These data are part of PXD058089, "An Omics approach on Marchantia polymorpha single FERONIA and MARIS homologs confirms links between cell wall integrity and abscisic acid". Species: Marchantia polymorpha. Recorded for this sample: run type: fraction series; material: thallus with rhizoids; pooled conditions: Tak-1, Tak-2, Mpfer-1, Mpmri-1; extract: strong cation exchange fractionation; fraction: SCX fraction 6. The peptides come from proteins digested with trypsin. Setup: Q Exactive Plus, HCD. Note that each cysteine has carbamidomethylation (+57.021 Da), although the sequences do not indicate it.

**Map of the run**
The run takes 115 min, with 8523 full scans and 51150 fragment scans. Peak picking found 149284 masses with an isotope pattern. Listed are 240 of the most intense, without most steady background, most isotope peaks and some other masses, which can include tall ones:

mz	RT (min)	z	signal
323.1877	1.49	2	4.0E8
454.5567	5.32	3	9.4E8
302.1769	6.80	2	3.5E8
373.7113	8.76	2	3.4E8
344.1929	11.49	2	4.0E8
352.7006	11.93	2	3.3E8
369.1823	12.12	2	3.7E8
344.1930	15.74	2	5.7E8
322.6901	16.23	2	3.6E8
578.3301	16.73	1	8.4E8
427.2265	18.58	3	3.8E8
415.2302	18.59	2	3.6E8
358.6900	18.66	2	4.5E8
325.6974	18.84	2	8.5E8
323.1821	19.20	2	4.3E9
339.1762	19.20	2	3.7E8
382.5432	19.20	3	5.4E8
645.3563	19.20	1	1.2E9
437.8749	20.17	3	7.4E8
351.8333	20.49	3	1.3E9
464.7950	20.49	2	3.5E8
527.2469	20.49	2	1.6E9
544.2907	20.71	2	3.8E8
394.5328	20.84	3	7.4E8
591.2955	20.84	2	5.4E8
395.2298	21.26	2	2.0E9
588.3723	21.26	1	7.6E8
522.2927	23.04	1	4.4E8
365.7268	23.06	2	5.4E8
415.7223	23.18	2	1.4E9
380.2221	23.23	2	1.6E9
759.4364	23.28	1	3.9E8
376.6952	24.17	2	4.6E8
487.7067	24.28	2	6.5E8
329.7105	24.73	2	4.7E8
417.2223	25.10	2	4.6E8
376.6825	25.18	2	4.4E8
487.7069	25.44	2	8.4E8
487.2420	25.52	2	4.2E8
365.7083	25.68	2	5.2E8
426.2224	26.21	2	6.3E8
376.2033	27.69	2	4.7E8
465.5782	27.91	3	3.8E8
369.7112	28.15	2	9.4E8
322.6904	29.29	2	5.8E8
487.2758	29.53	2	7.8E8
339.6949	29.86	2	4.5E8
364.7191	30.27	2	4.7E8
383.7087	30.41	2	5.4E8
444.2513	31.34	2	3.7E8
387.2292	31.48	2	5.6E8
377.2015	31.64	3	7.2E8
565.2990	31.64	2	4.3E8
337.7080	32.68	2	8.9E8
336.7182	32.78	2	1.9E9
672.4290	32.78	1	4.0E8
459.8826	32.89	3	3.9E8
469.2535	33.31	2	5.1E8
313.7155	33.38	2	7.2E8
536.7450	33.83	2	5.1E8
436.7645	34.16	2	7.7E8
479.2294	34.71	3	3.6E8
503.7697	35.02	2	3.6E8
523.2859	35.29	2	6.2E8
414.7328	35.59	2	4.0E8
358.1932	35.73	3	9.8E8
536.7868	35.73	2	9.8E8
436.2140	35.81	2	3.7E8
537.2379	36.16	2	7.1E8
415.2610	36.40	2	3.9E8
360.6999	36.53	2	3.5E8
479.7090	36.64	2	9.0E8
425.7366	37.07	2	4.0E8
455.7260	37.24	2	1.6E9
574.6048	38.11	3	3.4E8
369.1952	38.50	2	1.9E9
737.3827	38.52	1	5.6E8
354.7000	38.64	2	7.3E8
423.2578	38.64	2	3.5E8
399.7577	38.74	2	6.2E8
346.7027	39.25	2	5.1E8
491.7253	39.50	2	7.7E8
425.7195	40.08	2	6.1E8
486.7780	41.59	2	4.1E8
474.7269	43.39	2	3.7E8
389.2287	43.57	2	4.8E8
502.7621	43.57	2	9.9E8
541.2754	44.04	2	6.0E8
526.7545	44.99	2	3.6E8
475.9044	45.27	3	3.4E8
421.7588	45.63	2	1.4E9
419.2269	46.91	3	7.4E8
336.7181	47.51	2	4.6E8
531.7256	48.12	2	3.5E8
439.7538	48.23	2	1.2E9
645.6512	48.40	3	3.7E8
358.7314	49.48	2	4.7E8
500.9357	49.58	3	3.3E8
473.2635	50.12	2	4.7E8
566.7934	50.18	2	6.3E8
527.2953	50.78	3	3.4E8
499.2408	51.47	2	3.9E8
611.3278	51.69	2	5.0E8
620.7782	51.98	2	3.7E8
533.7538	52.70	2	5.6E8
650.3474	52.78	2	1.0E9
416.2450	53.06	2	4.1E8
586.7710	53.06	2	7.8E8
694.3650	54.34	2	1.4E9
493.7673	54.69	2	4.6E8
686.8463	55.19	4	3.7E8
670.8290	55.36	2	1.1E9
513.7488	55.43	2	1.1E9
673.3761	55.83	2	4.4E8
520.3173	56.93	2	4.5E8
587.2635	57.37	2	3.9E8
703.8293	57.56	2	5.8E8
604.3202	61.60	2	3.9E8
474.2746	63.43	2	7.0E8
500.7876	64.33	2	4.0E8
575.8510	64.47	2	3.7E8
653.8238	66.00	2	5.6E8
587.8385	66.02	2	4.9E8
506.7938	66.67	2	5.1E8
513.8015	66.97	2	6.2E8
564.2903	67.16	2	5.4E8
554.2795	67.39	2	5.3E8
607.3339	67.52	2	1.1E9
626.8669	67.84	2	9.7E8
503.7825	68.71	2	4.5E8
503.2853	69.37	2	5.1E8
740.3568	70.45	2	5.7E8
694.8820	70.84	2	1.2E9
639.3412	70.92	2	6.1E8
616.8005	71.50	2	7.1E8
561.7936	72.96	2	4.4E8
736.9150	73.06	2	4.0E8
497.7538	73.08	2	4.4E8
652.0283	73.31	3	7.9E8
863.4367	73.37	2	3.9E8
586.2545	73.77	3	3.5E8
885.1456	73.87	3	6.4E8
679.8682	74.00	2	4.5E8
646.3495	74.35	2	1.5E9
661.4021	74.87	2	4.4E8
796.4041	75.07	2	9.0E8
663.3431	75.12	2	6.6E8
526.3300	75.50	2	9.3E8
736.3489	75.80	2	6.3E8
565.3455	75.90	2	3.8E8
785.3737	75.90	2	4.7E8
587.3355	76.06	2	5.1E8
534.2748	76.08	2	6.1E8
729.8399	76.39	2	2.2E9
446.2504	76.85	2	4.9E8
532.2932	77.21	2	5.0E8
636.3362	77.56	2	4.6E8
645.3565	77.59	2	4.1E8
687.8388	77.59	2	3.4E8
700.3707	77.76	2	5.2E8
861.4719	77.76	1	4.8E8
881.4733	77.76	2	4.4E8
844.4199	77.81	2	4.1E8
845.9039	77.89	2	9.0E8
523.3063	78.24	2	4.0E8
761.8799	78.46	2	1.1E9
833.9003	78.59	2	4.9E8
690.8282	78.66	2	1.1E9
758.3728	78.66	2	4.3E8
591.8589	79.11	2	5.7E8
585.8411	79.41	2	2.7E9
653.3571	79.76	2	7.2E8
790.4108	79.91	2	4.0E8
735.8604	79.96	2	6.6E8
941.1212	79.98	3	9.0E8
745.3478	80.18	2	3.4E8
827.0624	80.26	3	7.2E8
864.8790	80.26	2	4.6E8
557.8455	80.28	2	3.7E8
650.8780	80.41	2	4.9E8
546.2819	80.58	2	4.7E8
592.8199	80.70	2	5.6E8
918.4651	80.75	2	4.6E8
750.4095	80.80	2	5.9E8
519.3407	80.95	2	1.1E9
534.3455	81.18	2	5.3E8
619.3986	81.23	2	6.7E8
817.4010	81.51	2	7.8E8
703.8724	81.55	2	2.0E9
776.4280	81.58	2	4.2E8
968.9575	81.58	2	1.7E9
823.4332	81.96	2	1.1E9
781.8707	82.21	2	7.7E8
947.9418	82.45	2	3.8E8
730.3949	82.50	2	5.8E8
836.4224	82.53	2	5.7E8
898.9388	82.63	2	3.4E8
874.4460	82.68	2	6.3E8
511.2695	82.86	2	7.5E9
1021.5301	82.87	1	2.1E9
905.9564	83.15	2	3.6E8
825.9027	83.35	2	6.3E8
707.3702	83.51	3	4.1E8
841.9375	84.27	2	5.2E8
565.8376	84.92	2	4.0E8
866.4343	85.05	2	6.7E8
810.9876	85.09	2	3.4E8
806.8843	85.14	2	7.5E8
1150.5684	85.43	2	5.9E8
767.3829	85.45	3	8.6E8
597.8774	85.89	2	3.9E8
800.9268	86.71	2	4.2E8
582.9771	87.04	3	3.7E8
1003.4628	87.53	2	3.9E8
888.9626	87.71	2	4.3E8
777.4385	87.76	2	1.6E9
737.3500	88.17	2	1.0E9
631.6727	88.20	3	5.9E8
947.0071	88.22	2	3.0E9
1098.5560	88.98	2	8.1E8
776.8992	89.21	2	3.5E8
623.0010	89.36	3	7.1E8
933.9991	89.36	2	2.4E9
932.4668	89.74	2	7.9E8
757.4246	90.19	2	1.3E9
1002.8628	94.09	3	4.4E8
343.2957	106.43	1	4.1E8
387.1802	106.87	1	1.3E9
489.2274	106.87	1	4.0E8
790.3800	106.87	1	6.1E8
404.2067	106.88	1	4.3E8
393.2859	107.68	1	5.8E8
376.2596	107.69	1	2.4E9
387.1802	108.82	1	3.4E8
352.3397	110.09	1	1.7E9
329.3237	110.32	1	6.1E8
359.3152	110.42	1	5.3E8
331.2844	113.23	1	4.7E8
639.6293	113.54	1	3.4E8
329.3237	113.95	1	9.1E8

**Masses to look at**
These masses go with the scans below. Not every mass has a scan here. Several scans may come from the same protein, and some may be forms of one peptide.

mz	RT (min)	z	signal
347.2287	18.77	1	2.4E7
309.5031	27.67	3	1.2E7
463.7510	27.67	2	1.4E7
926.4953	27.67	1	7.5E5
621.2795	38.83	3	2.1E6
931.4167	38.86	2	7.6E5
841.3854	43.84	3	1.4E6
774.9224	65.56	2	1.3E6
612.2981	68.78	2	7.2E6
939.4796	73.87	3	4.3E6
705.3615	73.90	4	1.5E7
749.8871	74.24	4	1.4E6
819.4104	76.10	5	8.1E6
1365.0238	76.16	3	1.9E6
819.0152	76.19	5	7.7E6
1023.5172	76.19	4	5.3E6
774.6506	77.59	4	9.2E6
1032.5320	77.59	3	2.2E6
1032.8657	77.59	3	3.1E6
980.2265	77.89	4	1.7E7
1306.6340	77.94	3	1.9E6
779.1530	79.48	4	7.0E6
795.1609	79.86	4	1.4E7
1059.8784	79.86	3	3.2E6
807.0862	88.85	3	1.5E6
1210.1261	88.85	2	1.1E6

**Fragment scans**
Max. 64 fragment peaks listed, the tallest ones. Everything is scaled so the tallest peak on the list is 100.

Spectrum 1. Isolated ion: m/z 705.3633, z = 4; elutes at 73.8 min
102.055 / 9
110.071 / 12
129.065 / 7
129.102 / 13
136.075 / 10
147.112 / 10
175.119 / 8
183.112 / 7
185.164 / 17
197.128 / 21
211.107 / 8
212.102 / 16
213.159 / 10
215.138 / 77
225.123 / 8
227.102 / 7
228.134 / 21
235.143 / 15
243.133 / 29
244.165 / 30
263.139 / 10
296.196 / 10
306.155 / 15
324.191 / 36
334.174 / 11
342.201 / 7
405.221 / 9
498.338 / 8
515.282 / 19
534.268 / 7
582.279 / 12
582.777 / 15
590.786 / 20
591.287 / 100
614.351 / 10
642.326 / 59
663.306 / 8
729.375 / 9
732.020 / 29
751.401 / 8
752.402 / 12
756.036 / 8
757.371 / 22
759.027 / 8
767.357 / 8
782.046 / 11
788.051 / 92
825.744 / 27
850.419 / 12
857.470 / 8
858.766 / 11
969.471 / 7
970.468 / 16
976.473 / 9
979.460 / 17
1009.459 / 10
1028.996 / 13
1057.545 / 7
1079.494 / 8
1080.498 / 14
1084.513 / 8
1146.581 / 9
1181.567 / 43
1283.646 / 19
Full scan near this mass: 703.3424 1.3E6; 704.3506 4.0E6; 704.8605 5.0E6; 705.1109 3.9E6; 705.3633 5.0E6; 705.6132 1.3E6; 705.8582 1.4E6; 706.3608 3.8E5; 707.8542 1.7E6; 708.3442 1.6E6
Ions assigned: 102.055 [a1]; 110.071 [imm(H)]; 129.102 [y1-H2O]; 147.112 [y1]; 185.164 [int IV-CO]; 197.128 [int VP]; 213.159 [int IV]; 215.138 [a2]; 225.123 [b2-H2O]; 227.102 [int EP]; 243.133 [b2]; 244.165 [y2]; 306.155 [int PAH]; 324.191 [b3-H2O]; 342.201 [b3]; 405.221 [int PAHV]; 515.282 [y5]; 534.268 [int PAHVE]; 614.351 [y6]; 642.326 [y12++]; 663.306 [int PAHVEE]; 729.375 [y7]; 732.020 [y20+++]; 757.371 [y14++]; 788.051 [y22+++]; 825.744 [y23+++]; 850.419 [y16++]; 857.470 [y8]; 858.766 [y24+++]; 979.460 [y18++]; 1028.996 [y19++]; 1057.545 [y10]; 1181.567 [y22++]; 1283.646 [y12]
Suggested sequence: EIVLPAHVEESVTEPEAEKDVPSSPK with an M+2 precursor
Certainty: confident, 99%
From: Uncharacterized protein (MARPO_0081s0068, A0A2R6WKH0)

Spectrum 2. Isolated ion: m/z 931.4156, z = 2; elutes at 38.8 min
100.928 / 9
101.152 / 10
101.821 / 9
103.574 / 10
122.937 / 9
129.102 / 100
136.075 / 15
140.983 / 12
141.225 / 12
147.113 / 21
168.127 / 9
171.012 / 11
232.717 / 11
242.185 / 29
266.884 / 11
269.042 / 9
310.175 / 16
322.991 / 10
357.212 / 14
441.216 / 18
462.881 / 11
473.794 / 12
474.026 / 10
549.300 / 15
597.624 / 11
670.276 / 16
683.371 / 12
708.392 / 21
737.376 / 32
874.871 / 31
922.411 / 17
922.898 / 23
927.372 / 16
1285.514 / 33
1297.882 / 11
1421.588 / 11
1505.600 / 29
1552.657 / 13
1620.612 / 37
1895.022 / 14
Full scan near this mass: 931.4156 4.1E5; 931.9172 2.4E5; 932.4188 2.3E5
Ions assigned: 129.102 [y1-H2O]; 136.075 [imm(Y)]; 147.113 [y1]; 242.185 [b2]; 310.175 [y2]; 357.212 [b3]; 441.216 [y3]; 670.276 [y5]; 874.871 [y14++]; 922.411 [precursor-H2O++]; 922.898 [precursor-NH3++]; 927.372 [y7]; 1285.514 [y10]; 1505.600 [y12]; 1552.657 [b13]
Suggested sequence: LKDGYTQEQENDMYK
Certainty: confident, 99%
From: Stress-response A/B barrel domain-containing protein (AXG93_2931s1700, A0A176VXP8)

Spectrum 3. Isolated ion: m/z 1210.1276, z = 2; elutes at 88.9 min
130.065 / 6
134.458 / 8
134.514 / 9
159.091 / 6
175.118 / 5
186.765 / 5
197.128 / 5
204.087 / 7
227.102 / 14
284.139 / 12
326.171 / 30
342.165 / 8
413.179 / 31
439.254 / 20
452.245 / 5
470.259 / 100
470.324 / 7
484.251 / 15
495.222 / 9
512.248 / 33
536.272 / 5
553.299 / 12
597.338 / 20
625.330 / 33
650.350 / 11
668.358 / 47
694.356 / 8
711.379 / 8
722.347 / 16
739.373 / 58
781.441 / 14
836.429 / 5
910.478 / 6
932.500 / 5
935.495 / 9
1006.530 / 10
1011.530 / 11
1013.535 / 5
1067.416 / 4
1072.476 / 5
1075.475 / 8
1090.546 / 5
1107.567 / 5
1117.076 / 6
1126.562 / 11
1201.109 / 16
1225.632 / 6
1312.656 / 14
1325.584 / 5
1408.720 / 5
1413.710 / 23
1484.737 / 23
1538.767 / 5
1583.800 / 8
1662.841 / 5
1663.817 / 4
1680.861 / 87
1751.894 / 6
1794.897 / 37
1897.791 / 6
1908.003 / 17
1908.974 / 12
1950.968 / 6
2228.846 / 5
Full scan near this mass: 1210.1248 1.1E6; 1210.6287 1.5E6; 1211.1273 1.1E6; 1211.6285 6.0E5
Ions assigned: 159.091 [imm(W)]; 197.128 [int PV]; 227.102 [int PE]; 284.139 [b2]; 326.171 [int PEV]; 413.179 [b3]; 439.254 [int PEVI]; 452.245 [y4-H2O]; 470.259 [y4]; 484.251 [a4]; 512.248 [b4]; 553.299 [y5-H2O]; 597.338 [a5]; 625.330 [b5]; 650.350 [y6-H2O]; 668.358 [y6]; 711.379 [a6]; 722.347 [b6-NH3]; 739.373 [b6]; 781.441 [y7]; 836.429 [b7]; 910.478 [y8]; 935.495 [b8]; 1006.530 [b9]; 1011.530 [y9]; 1090.546 [b10-NH3]; 1107.567 [b10]; 1117.076 [y21++]; 1126.562 [y10]; 1201.109 [precursor-H2O++]; 1225.632 [y11]; 1312.656 [y12]; 1413.710 [y13]; 1484.737 [y14]; 1583.800 [y15]; 1662.841 [y16-H2O]; 1663.817 [y16-NH3]; 1680.861 [y16]; 1751.894 [b16]; 1794.897 [y17]; 1908.003 [y18]
Suggested sequence: WPEVINPVATSVDTELPTPPEK
Certainty: confident, 99%
From: CENP-V/GFA domain-containing protein (Mp_5g23730, A0AAF6BLK6)

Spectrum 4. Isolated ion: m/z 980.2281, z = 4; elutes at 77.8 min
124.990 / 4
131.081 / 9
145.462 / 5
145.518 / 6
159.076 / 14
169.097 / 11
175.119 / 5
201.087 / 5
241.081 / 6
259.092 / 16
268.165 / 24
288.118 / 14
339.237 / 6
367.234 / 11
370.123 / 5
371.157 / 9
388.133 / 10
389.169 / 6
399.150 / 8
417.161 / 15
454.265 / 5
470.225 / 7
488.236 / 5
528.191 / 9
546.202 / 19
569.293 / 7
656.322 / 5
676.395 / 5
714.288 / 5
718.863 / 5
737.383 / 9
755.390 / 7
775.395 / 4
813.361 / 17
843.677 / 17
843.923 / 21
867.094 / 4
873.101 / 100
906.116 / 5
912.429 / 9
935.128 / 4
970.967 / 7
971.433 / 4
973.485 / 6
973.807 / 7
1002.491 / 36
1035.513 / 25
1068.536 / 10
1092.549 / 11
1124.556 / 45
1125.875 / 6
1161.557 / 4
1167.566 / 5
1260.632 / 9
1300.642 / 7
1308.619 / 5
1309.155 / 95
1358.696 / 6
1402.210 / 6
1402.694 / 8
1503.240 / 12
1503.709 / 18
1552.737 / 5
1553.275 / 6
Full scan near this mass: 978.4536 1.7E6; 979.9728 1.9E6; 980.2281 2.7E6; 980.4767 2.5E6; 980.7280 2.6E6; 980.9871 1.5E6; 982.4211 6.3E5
Ions assigned: 131.081 [a2]; 159.076 [b2]; 169.097 [int PA]; 175.119 [y1]; 201.087 [int AE]; 241.081 [int EE-H2O]; 259.092 [int EE]; 268.165 [int PAV]; 288.118 [b3]; 367.234 [int PAVV]; 370.123 [int EEE-H2O]; 388.133 [int EEE]; 389.169 [a4]; 399.150 [b4-H2O]; 417.161 [b4]; 454.265 [int PAVVS]; 528.191 [b5-H2O]; 546.202 [b5]; 569.293 [int PAVVSD]; 676.395 [y6]; 714.288 [b7]; 718.863 [y13++]; 775.395 [y14++]; 813.361 [b8]; 873.101 [y24+++]; 906.116 [y25+++]; 912.429 [b9]; 935.128 [y26+++]; 973.485 [y27+++]; 1002.491 [y28+++]; 1035.513 [y29+++]; 1068.536 [y30+++]; 1092.549 [y10]; 1124.556 [y32+++]; 1161.557 [y21++]; 1167.566 [y33+++]; 1260.632 [y23++]; 1300.642 [y24-NH3++]; 1308.619 [y12]; 1309.155 [y24++]; 1358.696 [y25++]; 1402.210 [y26++]; 1503.240 [y28++]; 1552.737 [y29++]
Suggested sequence: SAEEEPAVVSDSVPPTTEAARDEIKTDETADVTTLSR with an M+1 precursor
Certainty: confident, 99%
From: Uncharacterized protein (MARPO_0081s0068, A0A2R6WKH0)

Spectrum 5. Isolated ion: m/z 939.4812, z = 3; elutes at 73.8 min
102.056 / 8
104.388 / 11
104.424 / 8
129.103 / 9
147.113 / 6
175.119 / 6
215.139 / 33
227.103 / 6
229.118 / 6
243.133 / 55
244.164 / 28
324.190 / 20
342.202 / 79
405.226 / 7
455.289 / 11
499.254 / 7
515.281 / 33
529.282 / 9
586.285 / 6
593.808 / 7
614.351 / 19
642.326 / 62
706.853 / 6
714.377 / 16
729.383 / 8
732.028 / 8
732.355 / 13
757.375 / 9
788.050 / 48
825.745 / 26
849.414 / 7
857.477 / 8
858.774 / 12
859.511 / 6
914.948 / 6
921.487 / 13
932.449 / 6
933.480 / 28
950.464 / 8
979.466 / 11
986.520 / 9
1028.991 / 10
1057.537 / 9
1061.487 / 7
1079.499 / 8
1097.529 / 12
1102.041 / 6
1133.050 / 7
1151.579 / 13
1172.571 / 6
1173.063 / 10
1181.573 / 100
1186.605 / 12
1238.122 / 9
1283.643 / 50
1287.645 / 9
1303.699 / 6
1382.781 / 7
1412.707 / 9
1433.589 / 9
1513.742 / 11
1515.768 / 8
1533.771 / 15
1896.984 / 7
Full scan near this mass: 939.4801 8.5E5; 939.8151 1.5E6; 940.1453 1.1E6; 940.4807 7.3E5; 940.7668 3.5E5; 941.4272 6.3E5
Ions assigned: 102.056 [a1]; 129.103 [y1-H2O]; 147.113 [y1]; 215.139 [a2]; 227.103 [int EP]; 229.118 [int VE]; 243.133 [b2]; 244.164 [y2]; 324.190 [b3-H2O]; 342.202 [b3]; 405.226 [int PAHV]; 455.289 [b4]; 515.281 [y5]; 529.282 [y10++]; 593.808 [y11++]; 614.351 [y6]; 642.326 [y12++]; 706.853 [y13++]; 729.383 [y7]; 757.375 [y14++]; 825.745 [y23+++]; 857.477 [y8]; 858.774 [y24+++]; 859.511 [b8]; 914.948 [y17++]; 933.480 [precursor-H2O+++]; 979.466 [y18++]; 986.520 [y9]; 1028.991 [y19++]; 1057.537 [y10]; 1097.529 [y20++]; 1102.041 [b20++]; 1133.050 [y21++]; 1151.579 [b21++]; 1172.571 [y22-H2O++]; 1173.063 [y22-NH3++]; 1181.573 [y22++]; 1186.605 [y11]; 1238.122 [y23++]; 1283.643 [y12]; 1287.645 [y24++]; 1303.699 [b12]; 1412.707 [y13]; 1513.742 [y14]; 1515.768 [b14-H2O]; 1533.771 [b14]
Suggested sequence: EIVLPAHVEESVTEPEAEKDVPSSPK
Certainty: confident, 99%
From: Uncharacterized protein (MARPO_0081s0068, A0A2R6WKH0)

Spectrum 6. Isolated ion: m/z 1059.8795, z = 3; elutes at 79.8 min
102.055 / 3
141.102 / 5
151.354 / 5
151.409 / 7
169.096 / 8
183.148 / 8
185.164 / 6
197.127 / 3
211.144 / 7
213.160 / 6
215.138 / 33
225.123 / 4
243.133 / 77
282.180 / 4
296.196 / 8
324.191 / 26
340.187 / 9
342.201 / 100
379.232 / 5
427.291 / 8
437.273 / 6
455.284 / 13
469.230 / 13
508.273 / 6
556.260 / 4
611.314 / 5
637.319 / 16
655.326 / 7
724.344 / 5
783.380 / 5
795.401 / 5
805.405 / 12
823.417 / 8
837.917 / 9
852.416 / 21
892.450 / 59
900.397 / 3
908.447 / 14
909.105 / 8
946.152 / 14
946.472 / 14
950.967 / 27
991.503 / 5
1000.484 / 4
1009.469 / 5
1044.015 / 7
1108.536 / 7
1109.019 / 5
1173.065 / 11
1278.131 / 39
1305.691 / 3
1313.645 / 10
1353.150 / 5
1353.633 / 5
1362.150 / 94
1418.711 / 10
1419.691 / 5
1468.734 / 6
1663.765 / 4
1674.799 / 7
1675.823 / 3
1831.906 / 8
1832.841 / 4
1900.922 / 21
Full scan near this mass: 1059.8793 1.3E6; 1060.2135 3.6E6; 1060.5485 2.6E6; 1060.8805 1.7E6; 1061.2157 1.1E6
Ions assigned: 102.055 [a1]; 141.102 [int PA-CO]; 169.096 [int PA]; 183.148 [int LP-CO]; 185.164 [int IV-CO]; 197.127 [int VP]; 211.144 [int LP]; 213.160 [int IV]; 215.138 [a2]; 225.123 [b2-H2O]; 243.133 [b2]; 282.180 [int LPA]; 324.191 [b3-H2O]; 340.187 [int PIE]; 342.201 [b3]; 379.232 [int LPAP]; 427.291 [a4]; 437.273 [b4-H2O]; 455.284 [b4]; 469.230 [int PIEE]; 508.273 [int PAPIE]; 556.260 [int PIEES]; 611.314 [y5]; 637.319 [int PAPIEE]; 655.326 [int PIEESV]; 795.401 [y7]; 837.917 [y15++]; 892.450 [y8]; 950.967 [y17++]; 1044.015 [y19++]; 1108.536 [y20++]; 1173.065 [y21++]; 1278.131 [y23++]; 1313.645 [y24++]; 1418.711 [y26++]; 1900.922 [y17]
Suggested sequence: EIVLPAPIEESVPEPEAEKEVPPSPTHEK
Certainty: confident, 99%
From: Uncharacterized protein (MARPO_0081s0068, A0A2R6WKH0)

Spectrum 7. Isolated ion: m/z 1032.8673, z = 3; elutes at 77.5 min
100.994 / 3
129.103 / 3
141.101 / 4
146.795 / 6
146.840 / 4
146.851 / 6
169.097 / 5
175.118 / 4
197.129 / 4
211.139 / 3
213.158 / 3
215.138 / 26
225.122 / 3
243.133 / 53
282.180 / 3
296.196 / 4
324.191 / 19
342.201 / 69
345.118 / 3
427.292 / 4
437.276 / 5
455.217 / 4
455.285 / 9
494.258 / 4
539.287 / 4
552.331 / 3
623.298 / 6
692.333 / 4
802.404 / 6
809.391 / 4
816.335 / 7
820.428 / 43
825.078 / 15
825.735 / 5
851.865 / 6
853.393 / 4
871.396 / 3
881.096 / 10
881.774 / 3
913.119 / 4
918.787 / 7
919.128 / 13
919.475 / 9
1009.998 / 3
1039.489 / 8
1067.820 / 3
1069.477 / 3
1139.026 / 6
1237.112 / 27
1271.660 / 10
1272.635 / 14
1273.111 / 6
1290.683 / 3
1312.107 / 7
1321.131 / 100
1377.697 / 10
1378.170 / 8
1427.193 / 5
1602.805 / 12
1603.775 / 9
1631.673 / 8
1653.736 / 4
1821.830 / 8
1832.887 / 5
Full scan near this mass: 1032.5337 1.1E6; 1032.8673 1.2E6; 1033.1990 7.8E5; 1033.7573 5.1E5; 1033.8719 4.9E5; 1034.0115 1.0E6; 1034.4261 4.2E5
Ions assigned: 129.103 [y1-H2O]; 141.101 [int PA-CO]; 169.097 [int PA]; 197.129 [int PV]; 213.158 [int IV]; 215.138 [a2]; 225.122 [b2-H2O]; 243.133 [b2]; 282.180 [int LPA]; 324.191 [b3-H2O]; 342.201 [b3]; 427.292 [a4]; 437.276 [b4-H2O]; 455.285 [b4]; 494.258 [int PAPVE]; 539.287 [y5]; 552.331 [b5]; 623.298 [int PAPVEE]; 820.428 [y8]; 1009.998 [y19++]; 1139.026 [y21++]; 1237.112 [y23++]; 1272.635 [y24++]; 1321.131 [y25++]; 1377.697 [y26++]; 1602.805 [y15]; 1832.887 [y17]
Suggested sequence: EIVLPAPVEESVTEPEAEKEVPPSPTHGK with an M+1 precursor
Certainty: probable, 90%
From: Uncharacterized protein (MARPO_0081s0068, A0A2R6WKH0)

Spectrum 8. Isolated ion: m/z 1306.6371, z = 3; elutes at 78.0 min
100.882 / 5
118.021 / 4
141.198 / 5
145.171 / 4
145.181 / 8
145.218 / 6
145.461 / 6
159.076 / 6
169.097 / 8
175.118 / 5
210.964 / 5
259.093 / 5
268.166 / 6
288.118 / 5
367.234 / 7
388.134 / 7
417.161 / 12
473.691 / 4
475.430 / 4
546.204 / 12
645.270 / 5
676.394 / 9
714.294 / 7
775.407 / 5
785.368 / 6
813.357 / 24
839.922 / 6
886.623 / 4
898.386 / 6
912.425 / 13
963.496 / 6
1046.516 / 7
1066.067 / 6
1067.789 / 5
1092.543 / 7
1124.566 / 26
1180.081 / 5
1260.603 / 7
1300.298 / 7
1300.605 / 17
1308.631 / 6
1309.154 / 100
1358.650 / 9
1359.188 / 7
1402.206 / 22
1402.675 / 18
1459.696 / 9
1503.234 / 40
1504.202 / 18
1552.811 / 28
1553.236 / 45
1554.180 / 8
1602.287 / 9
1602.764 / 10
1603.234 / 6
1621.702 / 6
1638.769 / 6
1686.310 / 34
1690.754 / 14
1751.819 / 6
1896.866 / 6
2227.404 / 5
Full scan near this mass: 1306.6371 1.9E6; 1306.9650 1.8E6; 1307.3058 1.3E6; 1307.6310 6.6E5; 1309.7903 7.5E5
Ions assigned: 159.076 [b2]; 169.097 [int PA]; 175.118 [y1]; 259.093 [int EE]; 268.166 [int PAV]; 288.118 [b3]; 367.234 [int PAVV]; 388.134 [int EEE]; 417.161 [b4]; 546.204 [b5]; 676.394 [y6]; 714.294 [b7]; 775.407 [y14++]; 785.368 [a8]; 813.357 [b8]; 839.922 [y15++]; 912.425 [b9]; 963.496 [y9]; 1046.516 [y19++]; 1092.543 [y10]; 1260.603 [y23++]; 1300.298 [precursor-H2O+++]; 1300.605 [b13]; 1308.631 [y12]; 1309.154 [y24++]; 1402.206 [y26++]; 1459.696 [y27++]; 1503.234 [y28++]; 1602.287 [y30++]; 1896.866 [b19]
Suggested sequence: SAEEEPAVVSDSVPPTTEAARDEIKTDETADVTTLSR with an M+1 precursor
Certainty: confident, 99%
From: Uncharacterized protein (MARPO_0081s0068, A0A2R6WKH0)

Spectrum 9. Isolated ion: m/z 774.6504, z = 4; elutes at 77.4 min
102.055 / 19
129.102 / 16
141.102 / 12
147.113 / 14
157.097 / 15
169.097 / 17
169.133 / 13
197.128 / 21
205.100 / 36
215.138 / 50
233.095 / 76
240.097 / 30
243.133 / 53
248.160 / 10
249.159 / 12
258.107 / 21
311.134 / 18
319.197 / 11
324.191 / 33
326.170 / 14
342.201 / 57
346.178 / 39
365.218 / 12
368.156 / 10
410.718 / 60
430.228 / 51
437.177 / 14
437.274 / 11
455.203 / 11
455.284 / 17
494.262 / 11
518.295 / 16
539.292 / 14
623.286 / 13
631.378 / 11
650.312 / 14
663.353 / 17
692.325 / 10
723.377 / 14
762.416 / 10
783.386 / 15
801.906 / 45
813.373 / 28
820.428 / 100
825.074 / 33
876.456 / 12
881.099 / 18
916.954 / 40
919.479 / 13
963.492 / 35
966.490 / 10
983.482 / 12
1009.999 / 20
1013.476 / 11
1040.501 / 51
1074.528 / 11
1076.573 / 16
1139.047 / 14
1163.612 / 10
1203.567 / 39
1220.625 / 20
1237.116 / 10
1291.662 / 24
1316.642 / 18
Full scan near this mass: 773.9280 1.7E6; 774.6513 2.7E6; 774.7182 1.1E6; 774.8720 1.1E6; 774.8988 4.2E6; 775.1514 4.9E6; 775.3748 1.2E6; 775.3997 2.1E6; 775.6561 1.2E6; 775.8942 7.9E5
Ions assigned: 102.055 [a1]; 129.102 [y1-H2O]; 141.102 [int PA-CO]; 147.113 [y1]; 169.097 [int PA]; 169.133 [int PV-CO]; 197.128 [int PV]; 215.138 [a2]; 243.133 [b2]; 324.191 [b3-H2O]; 326.170 [int PVE]; 342.201 [b3]; 365.218 [int PAPV]; 410.718 [y8++]; 437.274 [b4-H2O]; 455.284 [b4]; 494.262 [int PAPVE]; 539.292 [y5]; 723.377 [y7]; 801.906 [y15++]; 820.428 [y8]; 825.074 [y23+++]; 881.099 [y25+++]; 916.954 [y17++]; 966.490 [y18++]; 1009.999 [y19++]; 1074.528 [y20++]; 1139.047 [y21++]; 1237.116 [y23++]
Suggested sequence: EIVLPAPVEESVTEPEAEKEVPPSPTHGK
Certainty: confident, 99%
From: Uncharacterized protein (MARPO_0081s0068, A0A2R6WKH0)
Likely interfering peptide: TMLYGGIYGYPADK (2+), giving 233.095 [b2]; 346.178 [b3]; 430.228 [y4]; 623.286 [b6]; 650.312 [y6]; 813.373 [y7]; 983.482 [y9]; 1040.501 [y10]; 1203.567 [y11]; 1316.642 [y12]

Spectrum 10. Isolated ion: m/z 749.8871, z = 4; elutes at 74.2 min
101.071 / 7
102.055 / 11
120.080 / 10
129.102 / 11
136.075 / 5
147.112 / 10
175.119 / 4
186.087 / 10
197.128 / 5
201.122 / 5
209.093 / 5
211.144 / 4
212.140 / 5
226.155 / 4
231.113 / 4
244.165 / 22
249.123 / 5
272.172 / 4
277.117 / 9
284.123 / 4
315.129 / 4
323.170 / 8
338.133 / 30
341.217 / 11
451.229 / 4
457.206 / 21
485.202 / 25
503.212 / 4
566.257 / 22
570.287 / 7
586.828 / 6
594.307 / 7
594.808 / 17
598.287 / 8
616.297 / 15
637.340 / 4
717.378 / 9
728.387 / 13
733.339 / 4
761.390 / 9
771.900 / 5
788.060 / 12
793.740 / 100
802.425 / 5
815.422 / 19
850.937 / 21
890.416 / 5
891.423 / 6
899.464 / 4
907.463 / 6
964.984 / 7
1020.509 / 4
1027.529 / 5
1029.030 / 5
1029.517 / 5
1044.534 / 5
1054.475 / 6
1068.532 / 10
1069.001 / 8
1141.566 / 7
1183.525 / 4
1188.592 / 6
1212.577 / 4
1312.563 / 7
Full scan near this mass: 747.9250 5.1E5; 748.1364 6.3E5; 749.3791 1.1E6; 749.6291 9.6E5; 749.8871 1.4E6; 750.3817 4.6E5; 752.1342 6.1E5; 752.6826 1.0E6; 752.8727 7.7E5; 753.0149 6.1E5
Ions assigned: 101.071 [imm(Q)]; 102.055 [a1]; 120.080 [imm(F)]; 129.102 [y1-H2O]; 147.112 [y1]; 209.093 [b2-H2O]; 211.144 [int IP]; 226.155 [y2-H2O]; 244.165 [y2]; 249.123 [int EF-CO]; 277.117 [int EF]; 284.123 [int PAD]; 323.170 [int PPQ]; 338.133 [b3-H2O]; 451.229 [int PPQQ]; 485.202 [b4-H2O]; 503.212 [b4]; 566.257 [int PPQQD]; 586.828 [y10++]; 598.287 [b5-H2O]; 616.297 [b5]; 728.387 [y13++]; 761.390 [y21+++]; 771.900 [y14++]; 793.740 [y22+++]; 802.425 [y7]; 815.422 [y15++]; 850.937 [y16++]; 907.463 [y17++]; 964.984 [y18++]; 1020.509 [y19-NH3++]; 1027.529 [y9-NH3]; 1029.030 [y19++]; 1141.566 [y21++]
Suggested sequence: EPEFIPPQQDIASSPADKEIKEETAPK with an M+2 precursor
Certainty: probable, 90%
From: Uncharacterized protein (MARPO_0081s0068, A0A2R6WKH0)

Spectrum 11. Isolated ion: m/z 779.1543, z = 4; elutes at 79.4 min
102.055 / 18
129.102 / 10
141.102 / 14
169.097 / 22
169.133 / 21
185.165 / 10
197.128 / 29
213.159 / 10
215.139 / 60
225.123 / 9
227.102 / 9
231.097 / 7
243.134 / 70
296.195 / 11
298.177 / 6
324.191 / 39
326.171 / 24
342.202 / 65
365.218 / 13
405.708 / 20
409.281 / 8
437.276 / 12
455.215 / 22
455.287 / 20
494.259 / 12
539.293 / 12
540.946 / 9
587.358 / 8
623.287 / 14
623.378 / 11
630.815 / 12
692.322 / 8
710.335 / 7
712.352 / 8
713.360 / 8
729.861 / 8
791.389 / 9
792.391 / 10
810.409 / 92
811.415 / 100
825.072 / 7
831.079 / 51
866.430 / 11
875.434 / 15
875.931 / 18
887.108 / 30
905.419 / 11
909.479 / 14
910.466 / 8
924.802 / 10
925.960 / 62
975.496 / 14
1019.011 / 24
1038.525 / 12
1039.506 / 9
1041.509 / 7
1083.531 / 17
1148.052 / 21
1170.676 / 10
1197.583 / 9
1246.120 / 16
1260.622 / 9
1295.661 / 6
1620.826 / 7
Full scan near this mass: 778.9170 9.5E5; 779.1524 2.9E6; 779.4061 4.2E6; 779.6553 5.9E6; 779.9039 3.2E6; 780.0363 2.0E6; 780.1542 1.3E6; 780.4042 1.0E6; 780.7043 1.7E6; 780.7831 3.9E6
Ions assigned: 102.055 [a1]; 129.102 [y1-H2O]; 141.102 [int PA-CO]; 169.097 [int PA]; 169.133 [int PV-CO]; 185.165 [int IV-CO]; 197.128 [int PV]; 213.159 [int IV]; 215.139 [a2]; 225.123 [b2-H2O]; 227.102 [int EP]; 231.097 [int TE]; 243.134 [b2]; 324.191 [b3-H2O]; 326.171 [int PVE]; 342.202 [b3]; 365.218 [int PAPV]; 405.708 [y8++]; 437.276 [b4-H2O]; 455.215 [int PVEE]; 455.287 [b4]; 494.259 [int PAPVE]; 539.293 [y5]; 540.946 [y15+++]; 623.378 [b6]; 712.352 [int PEVEKE]; 713.360 [y7]; 810.409 [y8]; 831.079 [y23+++]; 866.430 [y16-H2O++]; 875.434 [y16++]; 875.931 [y16++ M+1]; 887.108 [y25+++]; 909.479 [y9]; 924.802 [y26+++]; 925.960 [y17++]; 975.496 [y18++]; 1019.011 [y19++]; 1038.525 [y10]; 1083.531 [y20++]; 1148.052 [y21++]; 1197.583 [y22++]; 1246.120 [y23++]; 1295.661 [y12]; 1620.826 [y15]
Suggested sequence: EIVLPAPVEESVTEPEVEKEVPSSPTHGK
Certainty: confident, 99%
From: Uncharacterized protein (MARPO_0081s0068, A0A2R6WKH0)

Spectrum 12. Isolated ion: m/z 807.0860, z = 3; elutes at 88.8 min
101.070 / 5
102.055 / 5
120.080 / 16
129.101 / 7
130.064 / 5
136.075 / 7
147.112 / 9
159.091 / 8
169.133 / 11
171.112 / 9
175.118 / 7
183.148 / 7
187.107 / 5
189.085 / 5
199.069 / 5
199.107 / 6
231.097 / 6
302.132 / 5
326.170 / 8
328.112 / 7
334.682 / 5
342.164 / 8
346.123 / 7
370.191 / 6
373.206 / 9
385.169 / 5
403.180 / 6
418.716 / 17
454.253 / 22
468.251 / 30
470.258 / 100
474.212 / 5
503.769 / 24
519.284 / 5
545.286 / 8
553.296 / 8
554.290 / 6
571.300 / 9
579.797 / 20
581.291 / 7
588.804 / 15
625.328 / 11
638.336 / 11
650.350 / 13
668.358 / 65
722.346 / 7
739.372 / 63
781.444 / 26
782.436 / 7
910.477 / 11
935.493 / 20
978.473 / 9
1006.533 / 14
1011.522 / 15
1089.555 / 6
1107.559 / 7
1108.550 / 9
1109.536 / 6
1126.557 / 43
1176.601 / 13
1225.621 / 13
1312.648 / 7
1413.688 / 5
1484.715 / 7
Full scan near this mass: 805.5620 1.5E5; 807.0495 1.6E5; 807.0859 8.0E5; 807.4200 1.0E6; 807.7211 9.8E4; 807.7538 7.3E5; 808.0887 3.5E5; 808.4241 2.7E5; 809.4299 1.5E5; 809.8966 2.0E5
Same neutral mass as scan 3, in a different charge state and at about the same time. Shared peaks include that scan's y7, y8, y9, y10, y11, y12, y13 and y14.
Ions assigned: 102.055 [imm(E)]; 129.101 [y1-H2O]; 147.112 [y1]; 159.091 [imm(W)]; 171.112 [int VA]; 187.107 [y3++]; 189.085 [int TS]; 199.107 [int PT]; 231.097 [int TE]; 302.132 [int SVD]; 326.170 [y6-NH3++]; 328.112 [int DTE-H2O]; 334.682 [y6++]; 346.123 [int DTE]; 373.206 [y3]; 403.180 [int TSVD]; 470.258 [y4]; 553.296 [y5-H2O]; 571.300 [y5]; 625.328 [b5]; 650.350 [y6-H2O]; 668.358 [y6]; 722.346 [b6-NH3]; 739.372 [b6]; 781.444 [y7]; 910.477 [y8]; 935.493 [b8]; 1006.533 [b9]; 1011.522 [y9]; 1089.555 [b10-H2O]; 1107.559 [b10]; 1108.550 [y10-H2O]; 1109.536 [y10-NH3]; 1126.557 [y10]; 1176.601 [b11-H2O]; 1225.621 [y11]; 1312.648 [y12]; 1413.688 [y13]; 1484.715 [y14]
Suggested sequence: WPEVINPVATSVDTELPTPPEK
Certainty: probable, 90%
Other candidates: PWEVINPVATSVDTELPTPPEK, unlikely, 10%
From: CENP-V/GFA domain-containing protein (Mp_5g23730, A0AAF6BLK6)

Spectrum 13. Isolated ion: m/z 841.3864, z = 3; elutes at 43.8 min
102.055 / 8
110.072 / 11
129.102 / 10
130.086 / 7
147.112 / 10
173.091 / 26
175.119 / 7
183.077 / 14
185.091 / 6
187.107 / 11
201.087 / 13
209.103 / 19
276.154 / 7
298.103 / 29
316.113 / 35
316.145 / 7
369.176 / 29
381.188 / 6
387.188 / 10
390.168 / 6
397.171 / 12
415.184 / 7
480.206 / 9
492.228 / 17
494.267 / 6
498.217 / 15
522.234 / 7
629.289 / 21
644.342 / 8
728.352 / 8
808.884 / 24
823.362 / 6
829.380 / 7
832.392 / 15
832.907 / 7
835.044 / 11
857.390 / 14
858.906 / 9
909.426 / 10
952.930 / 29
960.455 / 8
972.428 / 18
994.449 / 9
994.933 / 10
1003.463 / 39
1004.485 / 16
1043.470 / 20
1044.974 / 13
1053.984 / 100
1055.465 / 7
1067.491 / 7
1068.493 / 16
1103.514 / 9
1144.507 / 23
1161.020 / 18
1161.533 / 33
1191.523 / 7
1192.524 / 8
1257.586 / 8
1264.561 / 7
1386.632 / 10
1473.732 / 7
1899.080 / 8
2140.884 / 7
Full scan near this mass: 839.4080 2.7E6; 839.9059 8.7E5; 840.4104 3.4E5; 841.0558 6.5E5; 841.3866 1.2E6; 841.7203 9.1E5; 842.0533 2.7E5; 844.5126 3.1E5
Ions assigned: 102.055 [a1]; 110.072 [imm(H)]; 129.102 [y1-H2O]; 130.086 [y1-NH3]; 147.112 [y1]; 173.091 [a2]; 183.077 [b2-H2O]; 201.087 [b2]; 276.154 [y2]; 298.103 [b3-H2O]; 316.113 [b3]; 387.188 [y3-H2O]; 397.171 [b4-H2O]; 415.184 [b4]; 492.228 [y4]; 498.217 [b5-H2O]; 522.234 [y9++]; 629.289 [y5]; 728.352 [y6]; 835.044 [precursor-H2O+++]; 857.390 [y7]; 858.906 [y15++]; 909.426 [y16++]; 952.930 [y17++]; 972.428 [y8]; 994.449 [y18-H2O++]; 994.933 [y18-NH3++]; 1003.463 [y18++]; 1043.470 [y9]; 1044.974 [y19-H2O++]; 1053.984 [y19++]; 1103.514 [y20++]; 1144.507 [y10]; 1161.020 [y21++]; 1257.586 [y11]; 1264.561 [b12]; 1386.632 [y12]
Suggested sequence: EADVTTSTSDKELTADEVHSEEK with an M+1 precursor
Certainty: confident, 99%
From: Uncharacterized protein (MARPO_0081s0068, A0A2R6WKH0)

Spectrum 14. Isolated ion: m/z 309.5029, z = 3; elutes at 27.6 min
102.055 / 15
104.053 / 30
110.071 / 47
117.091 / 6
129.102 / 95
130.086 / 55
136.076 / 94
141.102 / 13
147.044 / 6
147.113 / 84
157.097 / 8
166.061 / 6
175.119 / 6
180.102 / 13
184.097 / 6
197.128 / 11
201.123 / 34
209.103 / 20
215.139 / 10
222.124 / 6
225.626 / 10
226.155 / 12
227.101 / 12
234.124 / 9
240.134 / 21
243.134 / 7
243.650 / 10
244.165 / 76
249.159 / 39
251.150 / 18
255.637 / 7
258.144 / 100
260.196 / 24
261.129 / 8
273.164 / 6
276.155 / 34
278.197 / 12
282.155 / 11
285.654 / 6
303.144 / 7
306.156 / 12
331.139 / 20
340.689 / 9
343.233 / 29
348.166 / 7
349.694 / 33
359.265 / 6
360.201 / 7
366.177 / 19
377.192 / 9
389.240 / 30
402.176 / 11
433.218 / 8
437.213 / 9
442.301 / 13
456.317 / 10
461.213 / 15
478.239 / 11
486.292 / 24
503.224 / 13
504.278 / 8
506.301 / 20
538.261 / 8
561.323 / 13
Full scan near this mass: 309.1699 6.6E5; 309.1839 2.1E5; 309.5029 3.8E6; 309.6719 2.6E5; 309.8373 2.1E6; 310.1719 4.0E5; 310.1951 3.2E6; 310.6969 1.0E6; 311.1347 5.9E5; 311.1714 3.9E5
Ions assigned: 102.055 [imm(E)]; 110.071 [imm(H)]; 129.102 [y1-H2O]; 130.086 [y1-NH3]; 147.113 [y1]; 201.123 [a2]; 258.144 [y2-H2O]; 276.155 [y2]; 340.689 [y6-H2O++]; 348.166 [b3-H2O]; 349.694 [y6++]; 366.177 [b3]; 389.240 [y3]; 437.213 [b4]; 538.261 [b5]; 561.323 [y5]
Suggested sequence: DLHATLEK
Certainty: confident, 99%
From: Uncharacterized protein (MARPO_0081s0068, A0A2R6WKH0)

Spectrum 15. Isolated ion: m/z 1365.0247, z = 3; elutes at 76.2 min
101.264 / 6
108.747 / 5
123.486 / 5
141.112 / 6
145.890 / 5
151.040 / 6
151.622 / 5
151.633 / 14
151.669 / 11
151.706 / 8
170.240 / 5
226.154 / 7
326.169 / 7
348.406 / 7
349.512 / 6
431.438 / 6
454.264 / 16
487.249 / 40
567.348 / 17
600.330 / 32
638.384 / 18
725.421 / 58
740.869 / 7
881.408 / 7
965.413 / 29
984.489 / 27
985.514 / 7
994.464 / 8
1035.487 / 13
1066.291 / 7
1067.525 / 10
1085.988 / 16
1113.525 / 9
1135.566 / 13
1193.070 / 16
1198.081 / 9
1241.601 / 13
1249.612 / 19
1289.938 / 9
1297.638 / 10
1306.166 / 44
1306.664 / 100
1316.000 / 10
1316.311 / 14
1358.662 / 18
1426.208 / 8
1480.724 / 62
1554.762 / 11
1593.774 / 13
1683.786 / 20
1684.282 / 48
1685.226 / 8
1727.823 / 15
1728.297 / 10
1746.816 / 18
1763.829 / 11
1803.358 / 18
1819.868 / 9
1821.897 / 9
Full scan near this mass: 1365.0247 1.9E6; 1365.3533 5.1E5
Ions assigned: 226.154 [b2]; 326.169 [int PEV]; 454.264 [b4]; 487.249 [y4]; 567.348 [b5]; 600.330 [y5]; 638.384 [b6]; 725.421 [b7]; 740.869 [y14++]; 984.489 [y9]; 1113.525 [y10]; 1135.566 [b21++]; 1193.070 [b22++]; 1241.601 [y11]; 1249.612 [b23++]; 1297.638 [b24-NH3++]; 1306.166 [b24++]; 1306.664 [b24++ M+1]; 1358.662 [precursor-NH3+++]; 1480.724 [y14]; 1593.774 [b30-H2O++]; 1821.897 [y17]
Suggested sequence: KPEVIASPPTPAEQHDEKDTVDILPAAQEPTADLPQDK with an M+2 precursor
Certainty: probable, 85%
From: Uncharacterized protein (MARPO_0081s0068, A0A2R6WKH0)

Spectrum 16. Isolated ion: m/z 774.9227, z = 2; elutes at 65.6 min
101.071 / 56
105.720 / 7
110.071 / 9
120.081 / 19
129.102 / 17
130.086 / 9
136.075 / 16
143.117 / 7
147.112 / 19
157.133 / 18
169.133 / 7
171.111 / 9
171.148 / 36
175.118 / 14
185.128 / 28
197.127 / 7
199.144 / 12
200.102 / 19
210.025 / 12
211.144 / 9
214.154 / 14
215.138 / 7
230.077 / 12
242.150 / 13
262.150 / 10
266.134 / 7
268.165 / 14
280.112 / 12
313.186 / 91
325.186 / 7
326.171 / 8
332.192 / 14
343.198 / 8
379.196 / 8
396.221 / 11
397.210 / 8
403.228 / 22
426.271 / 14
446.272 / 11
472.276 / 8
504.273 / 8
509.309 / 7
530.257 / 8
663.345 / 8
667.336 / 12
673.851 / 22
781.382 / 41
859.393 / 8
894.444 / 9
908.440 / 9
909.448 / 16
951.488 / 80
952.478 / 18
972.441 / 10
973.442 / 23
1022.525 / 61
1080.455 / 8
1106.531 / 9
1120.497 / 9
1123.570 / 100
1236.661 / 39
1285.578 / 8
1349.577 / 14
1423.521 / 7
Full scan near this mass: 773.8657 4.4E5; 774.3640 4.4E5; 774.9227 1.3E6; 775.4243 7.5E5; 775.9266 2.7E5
Ions assigned: 101.071 [imm(Q)]; 129.102 [y1-H2O]; 130.086 [y1-NH3]; 136.075 [imm(Y)]; 143.117 [int GI-CO]; 147.112 [y1]; 157.133 [a2]; 171.111 [int GI]; 185.128 [b2]; 197.127 [int LT-H2O]; 200.102 [int AQ]; 214.154 [int QL-CO]; 215.138 [int LT]; 242.150 [int QL]; 313.186 [b3]; 325.186 [int QLT-H2O]; 332.192 [y3]; 343.198 [int QLT]; 403.228 [y4]; 426.271 [b4]; 504.273 [y5]; 509.309 [b5-H2O]; 667.336 [y6]; 673.851 [y13-H2O++]; 781.382 [y7]; 951.488 [y9]; 1022.525 [y10]; 1123.570 [y11]; 1236.661 [y12]
Suggested sequence: IAQLTAGINYTAGQK
Certainty: confident, 99%
From: Stress-response A/B barrel domain-containing protein (AXG93_2931s1700, A0A176VXP8)

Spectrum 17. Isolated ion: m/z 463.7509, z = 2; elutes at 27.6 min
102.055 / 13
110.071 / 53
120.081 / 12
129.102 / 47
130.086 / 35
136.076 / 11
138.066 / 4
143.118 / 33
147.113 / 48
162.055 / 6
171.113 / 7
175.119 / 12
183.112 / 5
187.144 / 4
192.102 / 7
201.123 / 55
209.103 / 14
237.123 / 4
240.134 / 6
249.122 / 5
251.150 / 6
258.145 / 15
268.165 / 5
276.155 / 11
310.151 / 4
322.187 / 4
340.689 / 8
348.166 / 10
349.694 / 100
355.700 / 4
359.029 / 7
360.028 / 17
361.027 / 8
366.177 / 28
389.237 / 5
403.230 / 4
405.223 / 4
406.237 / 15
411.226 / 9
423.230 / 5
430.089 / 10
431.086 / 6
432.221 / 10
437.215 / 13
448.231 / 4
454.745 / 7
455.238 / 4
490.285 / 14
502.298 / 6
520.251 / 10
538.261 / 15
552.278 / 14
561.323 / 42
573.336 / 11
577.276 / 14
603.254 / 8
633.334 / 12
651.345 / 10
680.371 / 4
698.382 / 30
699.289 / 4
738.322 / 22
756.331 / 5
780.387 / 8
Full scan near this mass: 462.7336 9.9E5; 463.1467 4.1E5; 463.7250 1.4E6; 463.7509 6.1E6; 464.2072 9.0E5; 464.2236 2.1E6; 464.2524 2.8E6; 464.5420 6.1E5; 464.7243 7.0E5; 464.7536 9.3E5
The same neutral mass as scan 14, in a different charge state and at about the same time. Shared peaks include that scan's b3, b4, b5, y1, y2, y3, y5 and y6++.
Ions assigned: 102.055 [imm(E)]; 110.071 [imm(H)]; 129.102 [y1-H2O]; 130.086 [y1-NH3]; 147.113 [y1]; 201.123 [a2]; 209.103 [int HA]; 251.150 [int LH]; 258.145 [y2-H2O]; 276.155 [y2]; 310.151 [int HAT]; 322.187 [int LHA]; 340.689 [y6-H2O++]; 348.166 [b3-H2O]; 349.694 [y6++]; 366.177 [b3]; 389.237 [y3]; 406.237 [y7++]; 437.215 [b4]; 454.745 [precursor-H2O++]; 455.238 [precursor-NH3++]; 490.285 [y4]; 520.251 [b5-H2O]; 538.261 [b5]; 561.323 [y5]; 633.334 [b6-H2O]; 651.345 [b6]; 680.371 [y6-H2O]; 698.382 [y6]; 780.387 [b7]
Suggested sequence: DLHATLEK
Certainty: confident, 99%
From: Uncharacterized protein (MARPO_0081s0068, A0A2R6WKH0)

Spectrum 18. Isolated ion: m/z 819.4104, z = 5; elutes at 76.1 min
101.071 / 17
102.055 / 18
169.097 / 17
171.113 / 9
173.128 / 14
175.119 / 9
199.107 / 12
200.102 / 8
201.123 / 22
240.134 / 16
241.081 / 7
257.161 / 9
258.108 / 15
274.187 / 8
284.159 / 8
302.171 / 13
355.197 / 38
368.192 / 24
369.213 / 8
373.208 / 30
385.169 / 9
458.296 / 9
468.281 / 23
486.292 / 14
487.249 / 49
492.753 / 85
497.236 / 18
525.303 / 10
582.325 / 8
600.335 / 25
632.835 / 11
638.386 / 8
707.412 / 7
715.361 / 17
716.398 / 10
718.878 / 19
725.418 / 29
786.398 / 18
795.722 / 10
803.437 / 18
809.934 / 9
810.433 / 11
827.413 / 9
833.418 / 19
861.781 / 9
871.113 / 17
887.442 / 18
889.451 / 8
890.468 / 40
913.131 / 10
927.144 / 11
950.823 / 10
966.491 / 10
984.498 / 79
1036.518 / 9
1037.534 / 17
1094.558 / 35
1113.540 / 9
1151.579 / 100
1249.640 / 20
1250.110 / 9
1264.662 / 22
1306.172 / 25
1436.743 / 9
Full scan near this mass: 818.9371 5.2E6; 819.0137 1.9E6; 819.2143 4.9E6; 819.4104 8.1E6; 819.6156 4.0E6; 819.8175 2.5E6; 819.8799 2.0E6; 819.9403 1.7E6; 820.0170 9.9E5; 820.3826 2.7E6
Ions assigned: 101.071 [imm(Q)]; 102.055 [imm(E)]; 169.097 [b3-H2O++]; 171.113 [int PT-CO]; 173.128 [int TV-CO]; 199.107 [int PT]; 201.123 [int TV]; 240.134 [int PAA]; 258.108 [int EQ]; 355.197 [b3]; 369.213 [int IASP]; 385.169 [int PTAD]; 487.249 [y4]; 492.753 [y9++]; 582.325 [y5-H2O]; 600.335 [y5]; 638.386 [b6]; 707.412 [b7-H2O]; 715.361 [y6]; 725.418 [b7]; 786.398 [y7]; 795.722 [b22+++]; 833.418 [b23+++]; 871.113 [b24+++]; 887.442 [y8]; 927.144 [b26+++]; 950.823 [b27+++]; 966.491 [y9-H2O]; 984.498 [y9]; 1113.540 [y10]; 1306.172 [b24++]
Suggested sequence: KPEVIASPPTPAEQHDEKDTVDILPAAQ[Deamidated]EPTADLPQDK with an M+1 precursor
Certainty: possible, 45%
Other candidates: KPEVIASPPTPAEQHDEKDTVDILPAAQEPTADLPQDK with an M+2 precursor, unlikely, 25%; KPEVIASPPTPAEQ[Deamidated]HDEKDTVDILPAAQEPTADLPQDK with an M+1 precursor, unlikely, 20%
From: Uncharacterized protein (MARPO_0081s0068, A0A2R6WKH0)

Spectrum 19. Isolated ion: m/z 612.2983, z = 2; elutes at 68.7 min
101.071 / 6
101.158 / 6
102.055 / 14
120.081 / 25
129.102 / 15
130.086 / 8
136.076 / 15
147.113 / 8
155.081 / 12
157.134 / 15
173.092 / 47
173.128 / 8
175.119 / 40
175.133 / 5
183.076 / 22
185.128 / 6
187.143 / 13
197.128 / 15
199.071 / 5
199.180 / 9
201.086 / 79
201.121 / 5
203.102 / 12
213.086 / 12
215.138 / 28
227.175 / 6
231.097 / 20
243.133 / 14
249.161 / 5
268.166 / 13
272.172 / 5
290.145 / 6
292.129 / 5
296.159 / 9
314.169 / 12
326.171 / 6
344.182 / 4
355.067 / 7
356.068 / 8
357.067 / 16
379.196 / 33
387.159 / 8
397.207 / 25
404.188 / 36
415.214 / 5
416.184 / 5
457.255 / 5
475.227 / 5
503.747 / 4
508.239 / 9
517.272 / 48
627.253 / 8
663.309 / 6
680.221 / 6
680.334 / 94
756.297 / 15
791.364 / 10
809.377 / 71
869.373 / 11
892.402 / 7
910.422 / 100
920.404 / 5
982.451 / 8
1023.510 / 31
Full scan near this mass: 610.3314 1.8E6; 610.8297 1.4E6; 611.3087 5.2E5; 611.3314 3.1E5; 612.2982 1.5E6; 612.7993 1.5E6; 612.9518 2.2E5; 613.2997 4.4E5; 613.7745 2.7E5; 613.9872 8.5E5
Ions assigned: 102.055 [a1]; 136.076 [imm(Y)]; 157.134 [int AL-CO]; 173.092 [a2]; 175.119 [y1]; 183.076 [b2-H2O]; 185.128 [int AL]; 187.143 [int LT-CO]; 197.128 [int LT-H2O]; 201.086 [b2]; 203.102 [int TE-CO]; 213.086 [int TE-H2O]; 215.138 [int LT]; 231.097 [int TE]; 290.145 [y2]; 296.159 [b3-H2O]; 314.169 [b3]; 326.171 [int LTE-H2O]; 344.182 [int LTE]; 387.159 [y3-NH3]; 397.207 [b4-H2O]; 404.188 [y3]; 415.214 [b4]; 503.747 [y8-NH3++]; 517.272 [y4]; 663.309 [y5-NH3]; 680.334 [y5]; 791.364 [y6-H2O]; 809.377 [y6]; 910.422 [y7]; 1023.510 [y8]
Suggested sequence: EALTEYLNDR
Certainty: confident, 99%
From: Stress-response A/B barrel domain-containing protein (AXG93_2931s1700, A0A176VXP8)

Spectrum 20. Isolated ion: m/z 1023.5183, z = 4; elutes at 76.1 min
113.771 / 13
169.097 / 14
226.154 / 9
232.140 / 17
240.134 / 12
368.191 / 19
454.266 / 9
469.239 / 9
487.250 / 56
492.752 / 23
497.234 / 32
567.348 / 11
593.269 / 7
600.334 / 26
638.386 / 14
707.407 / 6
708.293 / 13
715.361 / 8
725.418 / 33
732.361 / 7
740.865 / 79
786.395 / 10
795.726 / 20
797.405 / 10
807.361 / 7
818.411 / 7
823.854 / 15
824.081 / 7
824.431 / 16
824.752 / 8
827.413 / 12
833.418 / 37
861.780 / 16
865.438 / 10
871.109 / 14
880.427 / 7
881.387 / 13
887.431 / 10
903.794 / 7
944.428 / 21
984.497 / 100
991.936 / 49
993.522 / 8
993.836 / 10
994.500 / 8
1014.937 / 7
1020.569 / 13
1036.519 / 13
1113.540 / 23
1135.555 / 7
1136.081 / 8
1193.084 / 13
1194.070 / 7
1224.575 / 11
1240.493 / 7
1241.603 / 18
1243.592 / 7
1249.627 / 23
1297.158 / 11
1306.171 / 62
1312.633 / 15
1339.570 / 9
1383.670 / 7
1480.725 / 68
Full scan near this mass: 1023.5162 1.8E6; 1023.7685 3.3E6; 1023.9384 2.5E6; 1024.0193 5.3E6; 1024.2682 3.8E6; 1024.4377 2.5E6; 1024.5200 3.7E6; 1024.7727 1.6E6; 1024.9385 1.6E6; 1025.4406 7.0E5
Ions assigned: 169.097 [b3-H2O++]; 226.154 [b2]; 240.134 [int PAA]; 368.191 [int PAAQ]; 454.266 [b4]; 469.239 [y4-H2O]; 487.250 [y4]; 492.752 [y9++]; 497.234 [int PAAQE]; 567.348 [b5]; 600.334 [y5]; 638.386 [b6]; 707.407 [b7-H2O]; 715.361 [y6]; 725.418 [b7]; 732.361 [y14-NH3++]; 740.865 [y14++]; 786.395 [y7]; 795.726 [b22+++]; 797.405 [y15++]; 833.418 [b23+++]; 871.109 [b24+++]; 984.497 [y9]; 1020.569 [b10]; 1036.519 [b29+++]; 1113.540 [y10]; 1135.555 [b21++]; 1193.084 [b22++]; 1224.575 [y11-NH3]; 1241.603 [y11]; 1249.627 [b23++]; 1297.158 [b24-H2O++]; 1306.171 [b24++]; 1312.633 [y12]; 1383.670 [y13]; 1480.725 [y14]
Suggested sequence: KPEVIASPPTPAEQHDEKDTVDILPAAQEPTADLPQDK
Certainty: confident, 99%
From: Uncharacterized protein (MARPO_0081s0068, A0A2R6WKH0)

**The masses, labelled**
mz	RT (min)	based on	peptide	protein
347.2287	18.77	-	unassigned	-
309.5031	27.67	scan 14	DLHATLEK	Uncharacterized protein (A0A2R6WKH0)
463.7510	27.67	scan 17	DLHATLEK	Uncharacterized protein (A0A2R6WKH0)
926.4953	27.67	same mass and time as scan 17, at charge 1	DLHATLEK	Uncharacterized protein (A0A2R6WKH0)
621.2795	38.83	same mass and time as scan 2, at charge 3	LKDGYTQEQENDMYK	Stress-response A/B barrel domain-containing protein (A0A176VXP8)
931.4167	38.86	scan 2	LKDGYTQEQENDMYK	Stress-response A/B barrel domain-containing protein (A0A176VXP8)
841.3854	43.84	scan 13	EADVTTSTSDKELTADEVHSEEK with an M+1 precursor	Uncharacterized protein (A0A2R6WKH0)
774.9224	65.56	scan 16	IAQLTAGINYTAGQK	Stress-response A/B barrel domain-containing protein (A0A176VXP8)
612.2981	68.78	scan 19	EALTEYLNDR	Stress-response A/B barrel domain-containing protein (A0A176VXP8)
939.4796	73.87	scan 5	EIVLPAHVEESVTEPEAEKDVPSSPK	Uncharacterized protein (A0A2R6WKH0)
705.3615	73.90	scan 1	EIVLPAHVEESVTEPEAEKDVPSSPK with an M+2 precursor	Uncharacterized protein (A0A2R6WKH0)
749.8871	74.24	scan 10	EPEFIPPQQDIASSPADKEIKEETAPK with an M+2 precursor	Uncharacterized protein (A0A2R6WKH0)
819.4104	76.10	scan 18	KPEVIASPPTPAEQHDEKDTVDILPAAQ[Deamidated]EPTADLPQDK with an M+1 precursor (uncertain)	Uncharacterized protein (A0A2R6WKH0)
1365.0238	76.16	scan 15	KPEVIASPPTPAEQHDEKDTVDILPAAQEPTADLPQDK with an M+2 precursor	Uncharacterized protein (A0A2R6WKH0)
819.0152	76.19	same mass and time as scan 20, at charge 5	KPEVIASPPTPAEQHDEKDTVDILPAAQEPTADLPQDK	Uncharacterized protein (A0A2R6WKH0)
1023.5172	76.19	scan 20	KPEVIASPPTPAEQHDEKDTVDILPAAQEPTADLPQDK	Uncharacterized protein (A0A2R6WKH0)
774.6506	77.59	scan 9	EIVLPAPVEESVTEPEAEKEVPPSPTHGK	Uncharacterized protein (A0A2R6WKH0)
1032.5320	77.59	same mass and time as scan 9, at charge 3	EIVLPAPVEESVTEPEAEKEVPPSPTHGK	Uncharacterized protein (A0A2R6WKH0)
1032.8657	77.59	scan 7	EIVLPAPVEESVTEPEAEKEVPPSPTHGK with an M+1 precursor	Uncharacterized protein (A0A2R6WKH0)
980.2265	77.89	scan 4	SAEEEPAVVSDSVPPTTEAARDEIKTDETADVTTLSR with an M+1 precursor	Uncharacterized protein (A0A2R6WKH0)
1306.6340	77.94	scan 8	SAEEEPAVVSDSVPPTTEAARDEIKTDETADVTTLSR with an M+1 precursor	Uncharacterized protein (A0A2R6WKH0)
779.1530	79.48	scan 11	EIVLPAPVEESVTEPEVEKEVPSSPTHGK	Uncharacterized protein (A0A2R6WKH0)
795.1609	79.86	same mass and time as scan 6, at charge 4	EIVLPAPIEESVPEPEAEKEVPPSPTHEK	Uncharacterized protein (A0A2R6WKH0)
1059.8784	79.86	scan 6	EIVLPAPIEESVPEPEAEKEVPPSPTHEK	Uncharacterized protein (A0A2R6WKH0)
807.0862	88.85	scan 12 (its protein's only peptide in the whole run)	WPEVINPVATSVDTELPTPPEK	CENP-V/GFA domain-containing protein (A0AAF6BLK6) (rests on one peptide)
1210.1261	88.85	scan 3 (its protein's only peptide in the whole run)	WPEVINPVATSVDTELPTPPEK	CENP-V/GFA domain-containing protein (A0AAF6BLK6) (rests on one peptide)

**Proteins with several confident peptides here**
- Scans 1, 4, 5, 6, 7, 8, 9, 10, 11, 13, 14, 15, 17, 18 and 20: 9 peptides of Uncharacterized protein (MARPO_0081s0068, A0A2R6WKH0). These scans cover residues 6498-6526, 6709-6737, 6837-6874, 7607-7633, 8941-8969, 9029-9051, 9619-9644 and 9800-9844 of its 9934 residues.
- Scans 2, 16 and 19: 3 peptides of Stress-response A/B barrel domain-containing protein (AXG93_2931s1700, A0A176VXP8). These scans cover residues 11-25, 65-74 and 153-167 of its 243 residues.